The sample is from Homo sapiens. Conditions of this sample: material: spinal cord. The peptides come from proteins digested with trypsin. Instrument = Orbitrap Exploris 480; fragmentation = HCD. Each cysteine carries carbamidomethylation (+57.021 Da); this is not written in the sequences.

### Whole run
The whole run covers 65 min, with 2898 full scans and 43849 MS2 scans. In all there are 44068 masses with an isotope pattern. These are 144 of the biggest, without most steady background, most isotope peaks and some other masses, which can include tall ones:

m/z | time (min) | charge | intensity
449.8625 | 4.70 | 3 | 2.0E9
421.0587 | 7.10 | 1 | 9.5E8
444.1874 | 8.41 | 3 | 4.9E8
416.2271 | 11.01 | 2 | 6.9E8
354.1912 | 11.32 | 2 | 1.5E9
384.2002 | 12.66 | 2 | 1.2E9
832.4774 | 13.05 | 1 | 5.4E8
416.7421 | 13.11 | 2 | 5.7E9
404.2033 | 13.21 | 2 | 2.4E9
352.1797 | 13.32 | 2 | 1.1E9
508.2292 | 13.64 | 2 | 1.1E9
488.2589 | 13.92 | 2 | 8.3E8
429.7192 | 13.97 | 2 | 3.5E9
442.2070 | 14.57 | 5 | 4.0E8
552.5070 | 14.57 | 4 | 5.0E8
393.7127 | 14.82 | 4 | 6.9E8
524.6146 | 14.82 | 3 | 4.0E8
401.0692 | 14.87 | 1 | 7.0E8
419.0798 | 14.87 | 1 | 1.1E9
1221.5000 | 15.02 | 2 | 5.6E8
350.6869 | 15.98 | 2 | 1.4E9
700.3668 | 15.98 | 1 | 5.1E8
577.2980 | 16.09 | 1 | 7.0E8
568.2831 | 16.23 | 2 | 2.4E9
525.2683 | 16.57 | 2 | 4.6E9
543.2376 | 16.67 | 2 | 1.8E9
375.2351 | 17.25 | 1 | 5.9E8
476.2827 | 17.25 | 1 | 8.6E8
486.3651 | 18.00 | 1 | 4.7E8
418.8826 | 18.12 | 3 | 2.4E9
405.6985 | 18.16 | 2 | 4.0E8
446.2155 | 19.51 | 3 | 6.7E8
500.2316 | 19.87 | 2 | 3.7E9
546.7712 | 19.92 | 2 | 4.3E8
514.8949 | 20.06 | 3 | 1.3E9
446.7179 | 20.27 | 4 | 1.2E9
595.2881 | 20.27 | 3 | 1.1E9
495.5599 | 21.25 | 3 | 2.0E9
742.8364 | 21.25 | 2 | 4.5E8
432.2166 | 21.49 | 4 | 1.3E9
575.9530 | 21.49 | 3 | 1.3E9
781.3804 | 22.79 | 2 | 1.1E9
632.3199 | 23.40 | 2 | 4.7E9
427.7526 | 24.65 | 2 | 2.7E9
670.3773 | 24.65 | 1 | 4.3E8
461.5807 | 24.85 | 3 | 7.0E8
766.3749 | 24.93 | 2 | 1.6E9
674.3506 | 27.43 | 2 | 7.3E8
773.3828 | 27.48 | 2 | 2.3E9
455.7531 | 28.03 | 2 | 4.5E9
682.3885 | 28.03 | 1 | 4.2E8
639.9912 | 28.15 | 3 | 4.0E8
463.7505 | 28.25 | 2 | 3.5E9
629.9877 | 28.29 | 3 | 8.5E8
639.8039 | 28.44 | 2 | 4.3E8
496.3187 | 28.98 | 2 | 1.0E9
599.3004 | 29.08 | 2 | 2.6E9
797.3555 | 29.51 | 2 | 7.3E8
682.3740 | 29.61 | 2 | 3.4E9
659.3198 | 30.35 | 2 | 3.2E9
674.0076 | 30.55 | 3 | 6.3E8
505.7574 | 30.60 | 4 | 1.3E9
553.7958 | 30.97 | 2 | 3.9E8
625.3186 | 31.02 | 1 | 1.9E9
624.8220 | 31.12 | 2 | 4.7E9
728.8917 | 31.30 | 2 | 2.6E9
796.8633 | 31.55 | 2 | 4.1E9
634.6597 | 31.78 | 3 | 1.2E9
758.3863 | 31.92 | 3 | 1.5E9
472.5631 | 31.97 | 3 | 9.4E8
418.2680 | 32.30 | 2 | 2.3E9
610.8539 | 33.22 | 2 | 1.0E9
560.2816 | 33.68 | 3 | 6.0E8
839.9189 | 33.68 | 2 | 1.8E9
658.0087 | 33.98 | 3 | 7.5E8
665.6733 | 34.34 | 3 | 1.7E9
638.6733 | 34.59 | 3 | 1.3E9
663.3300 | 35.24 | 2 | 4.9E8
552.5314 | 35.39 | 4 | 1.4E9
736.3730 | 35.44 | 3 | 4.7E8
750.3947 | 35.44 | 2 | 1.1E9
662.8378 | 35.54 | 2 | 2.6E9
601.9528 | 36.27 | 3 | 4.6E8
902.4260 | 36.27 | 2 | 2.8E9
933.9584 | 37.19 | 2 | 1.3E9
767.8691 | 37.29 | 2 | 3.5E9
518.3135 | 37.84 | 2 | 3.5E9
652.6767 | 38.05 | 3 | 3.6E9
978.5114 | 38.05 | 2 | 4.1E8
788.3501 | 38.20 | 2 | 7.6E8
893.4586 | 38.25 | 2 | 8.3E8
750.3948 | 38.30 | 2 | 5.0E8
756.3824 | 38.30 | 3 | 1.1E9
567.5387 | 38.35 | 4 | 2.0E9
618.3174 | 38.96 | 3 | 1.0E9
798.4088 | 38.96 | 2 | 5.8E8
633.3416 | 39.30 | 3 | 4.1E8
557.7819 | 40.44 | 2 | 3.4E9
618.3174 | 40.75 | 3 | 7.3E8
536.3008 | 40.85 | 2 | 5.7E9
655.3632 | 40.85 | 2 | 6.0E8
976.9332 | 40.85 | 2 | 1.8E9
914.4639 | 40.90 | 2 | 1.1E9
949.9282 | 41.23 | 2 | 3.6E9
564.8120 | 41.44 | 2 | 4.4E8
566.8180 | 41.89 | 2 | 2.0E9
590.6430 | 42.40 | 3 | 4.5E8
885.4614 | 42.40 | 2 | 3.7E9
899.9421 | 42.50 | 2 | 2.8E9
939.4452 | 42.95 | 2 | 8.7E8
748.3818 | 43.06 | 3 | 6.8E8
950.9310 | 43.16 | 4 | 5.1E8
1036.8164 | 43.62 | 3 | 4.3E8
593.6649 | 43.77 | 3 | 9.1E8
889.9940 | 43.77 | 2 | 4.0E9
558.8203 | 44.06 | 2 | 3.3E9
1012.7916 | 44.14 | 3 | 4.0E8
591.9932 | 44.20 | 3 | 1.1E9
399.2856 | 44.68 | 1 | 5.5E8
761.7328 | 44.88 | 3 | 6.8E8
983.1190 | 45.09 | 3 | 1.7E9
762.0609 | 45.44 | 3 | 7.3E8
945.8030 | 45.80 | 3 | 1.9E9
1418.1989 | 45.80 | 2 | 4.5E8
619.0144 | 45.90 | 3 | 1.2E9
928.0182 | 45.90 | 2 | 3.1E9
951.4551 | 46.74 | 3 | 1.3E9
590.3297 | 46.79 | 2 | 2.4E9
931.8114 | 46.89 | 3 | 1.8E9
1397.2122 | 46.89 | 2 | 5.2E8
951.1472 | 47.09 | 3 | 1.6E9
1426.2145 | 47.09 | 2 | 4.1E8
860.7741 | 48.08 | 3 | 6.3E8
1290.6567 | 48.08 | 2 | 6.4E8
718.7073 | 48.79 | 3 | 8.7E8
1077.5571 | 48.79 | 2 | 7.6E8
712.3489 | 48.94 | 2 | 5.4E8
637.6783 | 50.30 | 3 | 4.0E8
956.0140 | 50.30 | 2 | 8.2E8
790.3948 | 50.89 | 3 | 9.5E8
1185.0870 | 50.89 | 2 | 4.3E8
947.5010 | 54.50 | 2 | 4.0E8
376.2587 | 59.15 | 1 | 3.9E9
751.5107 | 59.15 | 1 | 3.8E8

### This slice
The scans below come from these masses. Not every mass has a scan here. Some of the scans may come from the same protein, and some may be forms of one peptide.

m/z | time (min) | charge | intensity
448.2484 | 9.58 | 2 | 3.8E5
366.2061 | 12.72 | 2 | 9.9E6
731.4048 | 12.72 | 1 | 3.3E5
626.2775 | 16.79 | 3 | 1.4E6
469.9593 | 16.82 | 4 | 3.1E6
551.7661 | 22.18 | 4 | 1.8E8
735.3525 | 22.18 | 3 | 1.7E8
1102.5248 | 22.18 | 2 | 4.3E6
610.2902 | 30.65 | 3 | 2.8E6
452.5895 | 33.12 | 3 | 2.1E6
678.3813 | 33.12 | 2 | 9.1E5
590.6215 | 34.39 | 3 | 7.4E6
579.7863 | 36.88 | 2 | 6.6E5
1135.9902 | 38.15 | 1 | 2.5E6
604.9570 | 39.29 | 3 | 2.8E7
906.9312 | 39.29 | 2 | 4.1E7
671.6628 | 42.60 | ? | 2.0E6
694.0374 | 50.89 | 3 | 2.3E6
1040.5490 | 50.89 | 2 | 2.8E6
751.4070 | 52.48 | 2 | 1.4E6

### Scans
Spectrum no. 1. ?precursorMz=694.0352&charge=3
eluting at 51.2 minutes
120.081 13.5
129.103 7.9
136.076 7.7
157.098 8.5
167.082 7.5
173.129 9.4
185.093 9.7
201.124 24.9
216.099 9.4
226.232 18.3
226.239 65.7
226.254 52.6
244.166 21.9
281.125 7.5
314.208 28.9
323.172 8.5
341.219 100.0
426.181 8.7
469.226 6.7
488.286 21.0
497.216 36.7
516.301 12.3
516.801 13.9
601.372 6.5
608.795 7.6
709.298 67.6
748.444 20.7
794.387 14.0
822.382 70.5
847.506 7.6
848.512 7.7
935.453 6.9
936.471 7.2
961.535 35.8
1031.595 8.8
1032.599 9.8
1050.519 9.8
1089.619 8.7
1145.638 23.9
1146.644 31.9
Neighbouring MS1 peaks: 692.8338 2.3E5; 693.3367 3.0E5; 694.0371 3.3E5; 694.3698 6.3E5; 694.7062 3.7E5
Assignment: PPCAAPDLLGGPSVFIFPPK (almost certain)
Explained peaks:
120.081 13.5 imm(F)
129.103 7.9 y1-H2O
136.076 7.7 ?
157.098 8.5 internal PS-CO
167.082 7.5 internal PS-H2O
173.129 9.4 ?
185.093 9.7 internal PS
201.124 24.9 ?
216.099 9.4 ?
226.232 18.3 ?
226.239 65.7 ?
226.254 52.6 ?
244.166 21.9 y2
281.125 7.5 ?
314.208 28.9 ?
323.172 8.5 ?
341.219 100.0 y3
426.181 8.7 b4
469.226 6.7 a5
488.286 21.0 y4
497.216 36.7 b5
516.301 12.3 y9 2+
516.801 13.9 y9 2+ iso1
601.372 6.5 y5
608.795 7.6 ?
709.298 67.6 b7
748.444 20.7 y6
794.387 14.0 a8
822.382 70.5 b8
847.506 7.6 y7
848.512 7.7 y7 iso1
935.453 6.9 ?
936.471 7.2 ?
961.535 35.8 ?
1031.595 8.8 y9
1032.599 9.8 y9 iso1
1050.519 9.8 ?
1089.619 8.7 ?
1145.638 23.9 y11
1146.644 31.9 y11 iso1

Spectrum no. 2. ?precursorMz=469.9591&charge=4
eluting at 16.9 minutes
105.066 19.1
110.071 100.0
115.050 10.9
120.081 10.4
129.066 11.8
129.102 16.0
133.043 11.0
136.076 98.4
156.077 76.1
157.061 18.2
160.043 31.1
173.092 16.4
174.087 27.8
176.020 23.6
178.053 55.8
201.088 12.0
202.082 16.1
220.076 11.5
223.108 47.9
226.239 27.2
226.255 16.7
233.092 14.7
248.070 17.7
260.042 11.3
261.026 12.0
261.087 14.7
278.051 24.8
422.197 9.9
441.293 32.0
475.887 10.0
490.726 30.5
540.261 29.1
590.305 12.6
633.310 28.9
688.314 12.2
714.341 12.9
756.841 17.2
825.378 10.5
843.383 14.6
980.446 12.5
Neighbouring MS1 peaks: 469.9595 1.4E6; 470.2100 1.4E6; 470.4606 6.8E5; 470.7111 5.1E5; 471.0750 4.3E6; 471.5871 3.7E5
Assignment: NSYSCSVVHEGLHNHH (almost certain)
Explained peaks:
105.066 19.1 ?
110.071 100.0 imm(H)
115.050 10.9 ?
120.081 10.4 ?
129.066 11.8 ?
129.102 16.0 ?
133.043 11.0 imm(C(cam))
136.076 98.4 imm(Y)
156.077 76.1 y1
157.061 18.2 ?
160.043 31.1 ?
173.092 16.4 ?
174.087 27.8 a2
176.020 23.6 ?
178.053 55.8 ?
201.088 12.0 ?
202.082 16.1 b2
220.076 11.5 internal SC-CO
223.108 47.9 ?
226.239 27.2 ?
226.255 16.7 ?
233.092 14.7 ?
248.070 17.7 internal SC
260.042 11.3 ?
261.026 12.0 ?
261.087 14.7 ?
278.051 24.8 ?
422.197 9.9 y7 2+
441.293 32.0 ?
475.887 10.0 y12 3+
490.726 30.5 y8 2+
540.261 29.1 y9 2+
590.305 12.6 ?
633.310 28.9 y11 2+
688.314 12.2 ?
714.341 12.9 y6
756.841 17.2 y13 2+
825.378 10.5 y7-H2O
843.383 14.6 y7
980.446 12.5 y8

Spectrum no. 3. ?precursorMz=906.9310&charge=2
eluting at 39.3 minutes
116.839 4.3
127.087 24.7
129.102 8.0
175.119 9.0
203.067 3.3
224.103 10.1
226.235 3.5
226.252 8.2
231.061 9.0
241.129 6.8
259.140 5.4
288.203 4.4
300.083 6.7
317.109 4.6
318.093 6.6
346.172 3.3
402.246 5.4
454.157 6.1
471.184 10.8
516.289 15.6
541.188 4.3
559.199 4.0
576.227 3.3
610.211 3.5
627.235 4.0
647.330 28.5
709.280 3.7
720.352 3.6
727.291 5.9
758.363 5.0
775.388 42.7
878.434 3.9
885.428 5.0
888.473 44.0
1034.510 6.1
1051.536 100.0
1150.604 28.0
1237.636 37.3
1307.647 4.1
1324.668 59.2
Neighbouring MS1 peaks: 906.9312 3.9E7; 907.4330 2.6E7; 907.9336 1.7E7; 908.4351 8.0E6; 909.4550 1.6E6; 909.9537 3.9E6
Assignment: DDSK(+43.01)SSVYLQMNNLR (highly likely)
Explained peaks:
116.839 4.3 ?
127.087 24.7 ?
129.102 8.0 ?
175.119 9.0 y1
203.067 3.3 a2
224.103 10.1 ?
226.235 3.5 ?
226.252 8.2 ?
231.061 9.0 b2
241.129 6.8 internal SK(+43.01)-H2O
259.140 5.4 internal SK(+43.01)
288.203 4.4 y2
300.083 6.7 b3-H2O
317.109 4.6 ?
318.093 6.6 b3
346.172 3.3 internal SK(+43.01)S
402.246 5.4 y3
454.157 6.1 ?
471.184 10.8 b4-H2O
516.289 15.6 y4
541.188 4.3 ?
559.199 4.0 b5-NH3
576.227 3.3 b5
610.211 3.5 ?
627.235 4.0 ?
647.330 28.5 y5
709.280 3.7 ?
720.352 3.6 ?
727.291 5.9 ?
758.363 5.0 y6-NH3
775.388 42.7 y6
878.434 3.9 ?
885.428 5.0 ?
888.473 44.0 y7
1034.510 6.1 y8-NH3
1051.536 100.0 y8
1150.604 28.0 y9
1237.636 37.3 y10
1307.647 4.1 y11-NH3
1324.668 59.2 y11

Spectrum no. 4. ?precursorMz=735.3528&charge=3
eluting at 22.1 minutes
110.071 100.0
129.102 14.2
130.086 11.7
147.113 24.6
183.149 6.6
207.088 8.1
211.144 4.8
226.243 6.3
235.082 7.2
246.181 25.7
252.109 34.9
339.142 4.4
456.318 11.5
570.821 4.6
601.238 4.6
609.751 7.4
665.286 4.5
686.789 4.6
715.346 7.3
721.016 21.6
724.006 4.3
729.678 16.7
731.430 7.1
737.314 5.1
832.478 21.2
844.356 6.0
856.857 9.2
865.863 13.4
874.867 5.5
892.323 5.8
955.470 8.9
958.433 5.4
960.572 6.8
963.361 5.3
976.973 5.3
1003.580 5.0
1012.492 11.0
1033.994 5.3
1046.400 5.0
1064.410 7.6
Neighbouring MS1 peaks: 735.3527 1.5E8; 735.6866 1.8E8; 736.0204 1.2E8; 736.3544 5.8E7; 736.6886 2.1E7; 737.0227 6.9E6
Assignment: HNSYTCEATHK(+43.01)TSTSPIVK (highly likely)
Explained peaks:
110.071 100.0 imm(H)
129.102 14.2 y1-H2O
130.086 11.7 y1-NH3
147.113 24.6 y1
183.149 6.6 internal PI-CO
207.088 8.1 ?
211.144 4.8 internal PI
226.243 6.3 ?
235.082 7.2 b2-NH3
246.181 25.7 y2
252.109 34.9 b2
339.142 4.4 b3
456.318 11.5 y4
570.821 4.6 y10 2+
601.238 4.6 b10 2+
609.751 7.4 ?
665.286 4.5 ?
686.789 4.6 b11 2+
715.346 7.3 ?
721.016 21.6 ?
724.006 4.3 ?
729.678 16.7 p-NH3 3+
731.430 7.1 y7
737.314 5.1 b12 2+
832.478 21.2 y8
844.356 6.0 ?
856.857 9.2 ?
865.863 13.4 b15-H2O 2+
874.867 5.5 b15 2+
892.323 5.8 b7
955.470 8.9 ?
958.433 5.4 ?
960.572 6.8 ?
963.361 5.3 b8
976.973 5.3 y17 2+
1003.580 5.0 y9
1012.492 11.0 ?
1033.994 5.3 y18 2+
1046.400 5.0 b9-H2O
1064.410 7.6 b9

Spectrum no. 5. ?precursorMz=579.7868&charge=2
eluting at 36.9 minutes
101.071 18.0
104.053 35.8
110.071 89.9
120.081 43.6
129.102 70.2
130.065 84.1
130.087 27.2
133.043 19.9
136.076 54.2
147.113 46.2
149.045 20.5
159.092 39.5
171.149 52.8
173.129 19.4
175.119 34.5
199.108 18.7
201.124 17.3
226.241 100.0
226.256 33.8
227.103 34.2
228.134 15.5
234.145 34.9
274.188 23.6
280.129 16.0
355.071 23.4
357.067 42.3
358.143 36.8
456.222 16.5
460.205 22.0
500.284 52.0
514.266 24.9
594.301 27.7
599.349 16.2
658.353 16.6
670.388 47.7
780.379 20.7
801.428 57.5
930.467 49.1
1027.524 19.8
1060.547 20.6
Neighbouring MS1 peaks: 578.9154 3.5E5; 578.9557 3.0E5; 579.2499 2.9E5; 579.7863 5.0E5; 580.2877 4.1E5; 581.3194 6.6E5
Assignment: MPEMAVPEVR (almost certain)
Source protein: Periaxin (PRX, Q9BXM0)
Explained peaks:
101.071 18.0 ?
104.053 35.8 imm(M)
110.071 89.9 ?
120.081 43.6 ?
129.102 70.2 ?
130.065 84.1 ?
130.087 27.2 ?
133.043 19.9 ?
136.076 54.2 ?
147.113 46.2 ?
149.045 20.5 ?
159.092 39.5 ?
171.149 52.8 ?
173.129 19.4 ?
175.119 34.5 y1
199.108 18.7 ?
201.124 17.3 ?
226.241 100.0 ?
226.256 33.8 ?
227.103 34.2 ?
228.134 15.5 ?
234.145 34.9 ?
274.188 23.6 y2
280.129 16.0 ?
355.071 23.4 ?
357.067 42.3 ?
358.143 36.8 b3
456.222 16.5 ?
460.205 22.0 ?
500.284 52.0 y4
514.266 24.9 y9 2+
594.301 27.7 ?
599.349 16.2 y5
658.353 16.6 ?
670.388 47.7 y6
780.379 20.7 ?
801.428 57.5 y7
930.467 49.1 y8
1027.524 19.8 y9
1060.547 20.6 ?

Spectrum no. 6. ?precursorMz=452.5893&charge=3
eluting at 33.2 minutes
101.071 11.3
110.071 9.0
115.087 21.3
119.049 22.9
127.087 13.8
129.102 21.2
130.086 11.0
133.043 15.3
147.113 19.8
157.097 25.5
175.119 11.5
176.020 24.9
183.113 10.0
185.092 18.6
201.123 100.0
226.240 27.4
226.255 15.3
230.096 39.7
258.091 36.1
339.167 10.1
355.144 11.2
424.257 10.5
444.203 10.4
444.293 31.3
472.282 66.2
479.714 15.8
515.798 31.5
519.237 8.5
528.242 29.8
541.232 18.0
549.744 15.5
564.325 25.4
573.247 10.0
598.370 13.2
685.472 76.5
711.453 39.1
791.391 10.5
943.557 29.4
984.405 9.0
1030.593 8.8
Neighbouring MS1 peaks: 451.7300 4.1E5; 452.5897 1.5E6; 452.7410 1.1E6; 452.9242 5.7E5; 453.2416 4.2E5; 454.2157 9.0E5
Assignment: DLPSPIERTISK (highly likely)
Explained peaks:
101.071 11.3 ?
110.071 9.0 ?
115.087 21.3 ?
119.049 22.9 ?
127.087 13.8 ?
129.102 21.2 y1-H2O
130.086 11.0 y1-NH3
133.043 15.3 ?
147.113 19.8 y1
157.097 25.5 ?
175.119 11.5 ?
176.020 24.9 ?
183.113 10.0 ?
185.092 18.6 ?
201.123 100.0 a2
226.240 27.4 ?
226.255 15.3 ?
230.096 39.7 ?
258.091 36.1 ?
339.167 10.1 ?
355.144 11.2 ?
424.257 10.5 ?
444.203 10.4 ?
444.293 31.3 ?
472.282 66.2 y8 2+
479.714 15.8 ?
515.798 31.5 y9 2+
519.237 8.5 ?
528.242 29.8 ?
541.232 18.0 ?
549.744 15.5 ?
564.325 25.4 y10 2+
573.247 10.0 ?
598.370 13.2 ?
685.472 76.5 ?
711.453 39.1 ?
791.391 10.5 ?
943.557 29.4 y8
984.405 9.0 ?
1030.593 8.8 y9

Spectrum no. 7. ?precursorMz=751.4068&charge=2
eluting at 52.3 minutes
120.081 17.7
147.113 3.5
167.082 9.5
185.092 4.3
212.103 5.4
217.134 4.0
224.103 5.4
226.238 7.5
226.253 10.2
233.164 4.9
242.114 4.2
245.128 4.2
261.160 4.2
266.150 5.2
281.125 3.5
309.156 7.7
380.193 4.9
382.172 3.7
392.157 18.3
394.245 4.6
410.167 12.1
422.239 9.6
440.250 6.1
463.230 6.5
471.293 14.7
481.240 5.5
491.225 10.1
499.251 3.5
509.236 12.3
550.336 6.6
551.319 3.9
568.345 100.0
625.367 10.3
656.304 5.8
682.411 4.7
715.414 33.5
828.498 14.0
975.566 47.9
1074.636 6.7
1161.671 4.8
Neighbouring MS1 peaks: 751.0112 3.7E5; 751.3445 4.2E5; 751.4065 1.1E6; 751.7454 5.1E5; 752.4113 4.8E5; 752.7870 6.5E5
Assignment: EGGPSVFIFPPNIK (almost certain)
Explained peaks:
120.081 17.7 imm(F)
147.113 3.5 y1
167.082 9.5 internal PS-H2O
185.092 4.3 internal PS
212.103 5.4 internal PN
217.134 4.0 internal FP-CO
224.103 5.4 internal GPS-H2O
226.238 7.5 ?
226.253 10.2 ?
233.164 4.9 internal FI-CO
242.114 4.2 internal GPS
245.128 4.2 internal FP
261.160 4.2 internal FI
266.150 5.2 ?
281.125 3.5 ?
309.156 7.7 internal PPN
380.193 4.9 ?
382.172 3.7 ?
392.157 18.3 ?
394.245 4.6 ?
410.167 12.1 b5-H2O
422.239 9.6 internal PPNI
440.250 6.1 ?
463.230 6.5 ?
471.293 14.7 y4
481.240 5.5 ?
491.225 10.1 ?
499.251 3.5 ?
509.236 12.3 b6-H2O
550.336 6.6 ?
551.319 3.9 y5-NH3
568.345 100.0 y5
625.367 10.3 ?
656.304 5.8 b7-H2O
682.411 4.7 ?
715.414 33.5 y6
828.498 14.0 y7
975.566 47.9 y8
1074.636 6.7 y9
1161.671 4.8 y10

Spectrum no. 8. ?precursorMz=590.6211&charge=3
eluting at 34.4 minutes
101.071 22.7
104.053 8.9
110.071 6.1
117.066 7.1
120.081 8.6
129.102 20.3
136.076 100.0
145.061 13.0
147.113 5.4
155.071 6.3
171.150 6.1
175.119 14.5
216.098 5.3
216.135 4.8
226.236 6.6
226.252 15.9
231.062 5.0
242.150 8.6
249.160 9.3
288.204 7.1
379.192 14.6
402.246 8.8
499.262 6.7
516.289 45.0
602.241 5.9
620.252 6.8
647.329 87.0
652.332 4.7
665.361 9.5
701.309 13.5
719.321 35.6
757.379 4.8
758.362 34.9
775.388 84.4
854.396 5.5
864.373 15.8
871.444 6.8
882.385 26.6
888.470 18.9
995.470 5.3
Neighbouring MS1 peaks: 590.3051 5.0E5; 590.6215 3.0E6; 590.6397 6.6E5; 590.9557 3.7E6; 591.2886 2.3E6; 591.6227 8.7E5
Against scan 3, this peptide measures about 43.01 Da lighter. The peaks in common include that scan's b2, y1, y2, y3, y4, y5, y6 and y7.
Assignment: DDSKSSVYLQMNNLR (almost certain)
Explained peaks:
101.071 22.7 imm(Q)
104.053 8.9 imm(M)
110.071 6.1 ?
117.066 7.1 ?
120.081 8.6 ?
129.102 20.3 ?
136.076 100.0 imm(Y)
145.061 13.0 ?
147.113 5.4 ?
155.071 6.3 ?
171.150 6.1 ?
175.119 14.5 y1
216.098 5.3 ?
216.135 4.8 internal SK
226.236 6.6 ?
226.252 15.9 ?
231.062 5.0 b2
242.150 8.6 internal LQ
249.160 9.3 ?
288.204 7.1 y2
379.192 14.6 ?
402.246 8.8 y3
499.262 6.7 y4-NH3
516.289 45.0 y4
602.241 5.9 b6-H2O
620.252 6.8 b6
647.329 87.0 y5
652.332 4.7 ?
665.361 9.5 ?
701.309 13.5 b7-H2O
719.321 35.6 b7
757.379 4.8 ?
758.362 34.9 y6-NH3
775.388 84.4 y6
854.396 5.5 ?
864.373 15.8 b8-H2O
871.444 6.8 y7-NH3
882.385 26.6 b8
888.470 18.9 y7
995.470 5.3 b9

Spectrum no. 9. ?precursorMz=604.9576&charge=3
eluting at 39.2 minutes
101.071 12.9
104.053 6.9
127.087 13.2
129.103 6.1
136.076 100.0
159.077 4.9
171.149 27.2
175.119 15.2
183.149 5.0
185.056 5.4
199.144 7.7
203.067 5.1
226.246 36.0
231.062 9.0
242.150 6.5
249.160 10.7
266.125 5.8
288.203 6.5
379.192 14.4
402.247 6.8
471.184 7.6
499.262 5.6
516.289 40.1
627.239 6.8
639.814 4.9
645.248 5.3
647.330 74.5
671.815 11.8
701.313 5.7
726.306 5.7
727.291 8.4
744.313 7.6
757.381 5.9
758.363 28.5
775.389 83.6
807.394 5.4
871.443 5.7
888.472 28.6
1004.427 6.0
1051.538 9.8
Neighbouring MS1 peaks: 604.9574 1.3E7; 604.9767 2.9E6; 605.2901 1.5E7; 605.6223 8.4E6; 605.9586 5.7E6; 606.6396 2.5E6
The same neutral mass as scan 3, at another charge and at about the same time. Shared peaks include scan 3's y1, y2, y3, y4, y5, y6, y7 and y8.
Assignment: DDSK(+43.01)SSVYLQMNNLR (highly likely)
Explained peaks:
101.071 12.9 imm(Q)
104.053 6.9 imm(M)
127.087 13.2 ?
129.103 6.1 ?
136.076 100.0 imm(Y)
159.077 4.9 ?
171.149 27.2 ?
175.119 15.2 y1
183.149 5.0 ?
185.056 5.4 ?
199.144 7.7 ?
203.067 5.1 a2
226.246 36.0 ?
231.062 9.0 b2
242.150 6.5 internal LQ
249.160 10.7 ?
266.125 5.8 ?
288.203 6.5 y2
379.192 14.4 ?
402.247 6.8 y3
471.184 7.6 b4-H2O
499.262 5.6 y4-NH3
516.289 40.1 y4
627.239 6.8 ?
639.814 4.9 ?
645.248 5.3 b6-H2O
647.330 74.5 y5
671.815 11.8 ?
701.313 5.7 ?
726.306 5.7 ?
727.291 8.4 ?
744.313 7.6 b7-H2O
757.381 5.9 ?
758.363 28.5 y6-NH3
775.389 83.6 y6
807.394 5.4 ?
871.443 5.7 y7-NH3
888.472 28.6 y7
1004.427 6.0 ?
1051.538 9.8 y8

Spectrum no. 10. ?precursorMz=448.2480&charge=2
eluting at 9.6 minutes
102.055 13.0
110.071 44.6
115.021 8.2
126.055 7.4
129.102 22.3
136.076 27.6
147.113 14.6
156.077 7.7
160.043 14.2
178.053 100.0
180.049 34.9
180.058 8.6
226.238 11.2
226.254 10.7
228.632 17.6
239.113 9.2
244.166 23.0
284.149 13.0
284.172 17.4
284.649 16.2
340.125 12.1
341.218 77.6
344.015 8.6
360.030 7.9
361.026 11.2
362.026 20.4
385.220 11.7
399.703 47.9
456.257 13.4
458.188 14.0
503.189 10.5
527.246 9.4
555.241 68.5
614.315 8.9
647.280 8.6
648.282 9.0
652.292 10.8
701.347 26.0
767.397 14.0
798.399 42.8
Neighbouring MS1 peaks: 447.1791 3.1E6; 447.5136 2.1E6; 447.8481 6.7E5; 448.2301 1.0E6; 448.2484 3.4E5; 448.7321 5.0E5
Assignment: none found

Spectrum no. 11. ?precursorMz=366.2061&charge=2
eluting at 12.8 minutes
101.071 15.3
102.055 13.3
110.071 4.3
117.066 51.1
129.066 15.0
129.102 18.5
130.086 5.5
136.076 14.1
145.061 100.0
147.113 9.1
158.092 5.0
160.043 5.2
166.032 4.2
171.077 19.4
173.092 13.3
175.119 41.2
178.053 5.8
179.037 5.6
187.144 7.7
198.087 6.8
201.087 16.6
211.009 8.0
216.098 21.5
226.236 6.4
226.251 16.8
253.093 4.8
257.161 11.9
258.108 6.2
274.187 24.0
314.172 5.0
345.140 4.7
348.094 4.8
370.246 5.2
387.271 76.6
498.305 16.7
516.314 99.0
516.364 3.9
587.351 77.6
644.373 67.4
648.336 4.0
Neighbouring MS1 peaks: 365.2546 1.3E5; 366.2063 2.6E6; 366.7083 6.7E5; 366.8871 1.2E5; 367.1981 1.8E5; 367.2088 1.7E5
Assignment: SGAELVR (almost certain)
Explained peaks:
101.071 15.3 internal GA-CO
102.055 13.3 imm(E)
110.071 4.3 ?
117.066 51.1 a2
129.066 15.0 internal GA
129.102 18.5 ?
130.086 5.5 ?
136.076 14.1 ?
145.061 100.0 b2
147.113 9.1 ?
158.092 5.0 y1-NH3
160.043 5.2 ?
166.032 4.2 ?
171.077 19.4 ?
173.092 13.3 internal AE-CO
175.119 41.2 y1
178.053 5.8 ?
179.037 5.6 ?
187.144 7.7 ?
198.087 6.8 b3-H2O
201.087 16.6 internal AE
211.009 8.0 ?
216.098 21.5 b3
226.236 6.4 ?
226.251 16.8 ?
253.093 4.8 ?
257.161 11.9 y2-NH3
258.108 6.2 internal GAE
274.187 24.0 y2
314.172 5.0 internal AEL
345.140 4.7 b4
348.094 4.8 ?
370.246 5.2 y3-NH3
387.271 76.6 y3
498.305 16.7 y4-H2O
516.314 99.0 y4
516.364 3.9 ?
587.351 77.6 y5
644.373 67.4 y6
648.336 4.0 ?

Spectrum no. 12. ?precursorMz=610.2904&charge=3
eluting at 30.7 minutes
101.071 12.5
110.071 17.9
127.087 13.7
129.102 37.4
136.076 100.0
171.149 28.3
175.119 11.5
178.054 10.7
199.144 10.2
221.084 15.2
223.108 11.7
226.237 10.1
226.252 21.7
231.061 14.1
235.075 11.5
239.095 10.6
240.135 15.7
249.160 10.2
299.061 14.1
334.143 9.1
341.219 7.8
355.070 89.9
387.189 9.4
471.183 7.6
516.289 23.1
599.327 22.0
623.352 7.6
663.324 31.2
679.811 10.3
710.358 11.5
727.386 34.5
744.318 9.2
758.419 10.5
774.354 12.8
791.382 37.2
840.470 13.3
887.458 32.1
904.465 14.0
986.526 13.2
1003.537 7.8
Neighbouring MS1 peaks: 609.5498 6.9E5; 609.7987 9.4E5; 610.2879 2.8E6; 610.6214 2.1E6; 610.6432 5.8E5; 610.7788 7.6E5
Assignment: DDSK(+43.01)SSVYLQM(+15.99)NNLR (about even)
Explained peaks:
101.071 12.5 imm(Q)
110.071 17.9 ?
127.087 13.7 ?
129.102 37.4 ?
136.076 100.0 imm(Y)
171.149 28.3 ?
175.119 11.5 y1
178.054 10.7 ?
199.144 10.2 ?
221.084 15.2 ?
223.108 11.7 ?
226.237 10.1 ?
226.252 21.7 ?
231.061 14.1 b2
235.075 11.5 ?
239.095 10.6 ?
240.135 15.7 ?
249.160 10.2 ?
299.061 14.1 ?
334.143 9.1 ?
341.219 7.8 ?
355.070 89.9 ?
387.189 9.4 ?
471.183 7.6 b4-H2O
516.289 23.1 y4
599.327 22.0 y5-CH4SO
623.352 7.6 ?
663.324 31.2 y5
679.811 10.3 ?
710.358 11.5 ?
727.386 34.5 y6-CH4SO
744.318 9.2 b7-H2O
758.419 10.5 ?
774.354 12.8 y6-NH3
791.382 37.2 y6
840.470 13.3 y7-CH4SO
887.458 32.1 ?
904.465 14.0 y7
986.526 13.2 ?
1003.537 7.8 y8-CH4SO

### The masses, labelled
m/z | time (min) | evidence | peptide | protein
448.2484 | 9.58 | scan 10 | unknown | -
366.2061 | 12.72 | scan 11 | SGAELVR | -
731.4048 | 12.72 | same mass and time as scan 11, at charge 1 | SGAELVR | -
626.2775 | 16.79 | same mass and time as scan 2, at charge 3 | NSYSCSVVHEGLHNHH | -
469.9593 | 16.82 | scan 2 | NSYSCSVVHEGLHNHH | -
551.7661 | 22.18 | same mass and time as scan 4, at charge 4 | HNSYTCEATHK(+43.01)TSTSPIVK | -
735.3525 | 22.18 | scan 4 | HNSYTCEATHK(+43.01)TSTSPIVK | -
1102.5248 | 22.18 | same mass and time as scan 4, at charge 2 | HNSYTCEATHK(+43.01)TSTSPIVK | -
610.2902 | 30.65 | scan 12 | DDSK(+43.01)SSVYLQM(+15.99)NNLR (only a guess) | -
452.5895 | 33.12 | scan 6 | DLPSPIERTISK | -
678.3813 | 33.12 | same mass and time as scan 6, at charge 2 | DLPSPIERTISK | -
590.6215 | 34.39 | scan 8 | DDSKSSVYLQMNNLR | -
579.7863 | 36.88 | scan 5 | MPEMAVPEVR | PRX
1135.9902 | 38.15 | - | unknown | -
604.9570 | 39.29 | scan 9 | DDSK(+43.01)SSVYLQMNNLR | -
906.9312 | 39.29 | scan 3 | DDSK(+43.01)SSVYLQMNNLR | -
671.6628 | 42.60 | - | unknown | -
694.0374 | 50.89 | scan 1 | PPCAAPDLLGGPSVFIFPPK | -
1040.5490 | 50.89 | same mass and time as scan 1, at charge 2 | PPCAAPDLLGGPSVFIFPPK | -
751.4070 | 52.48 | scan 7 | EGGPSVFIFPPNIK | -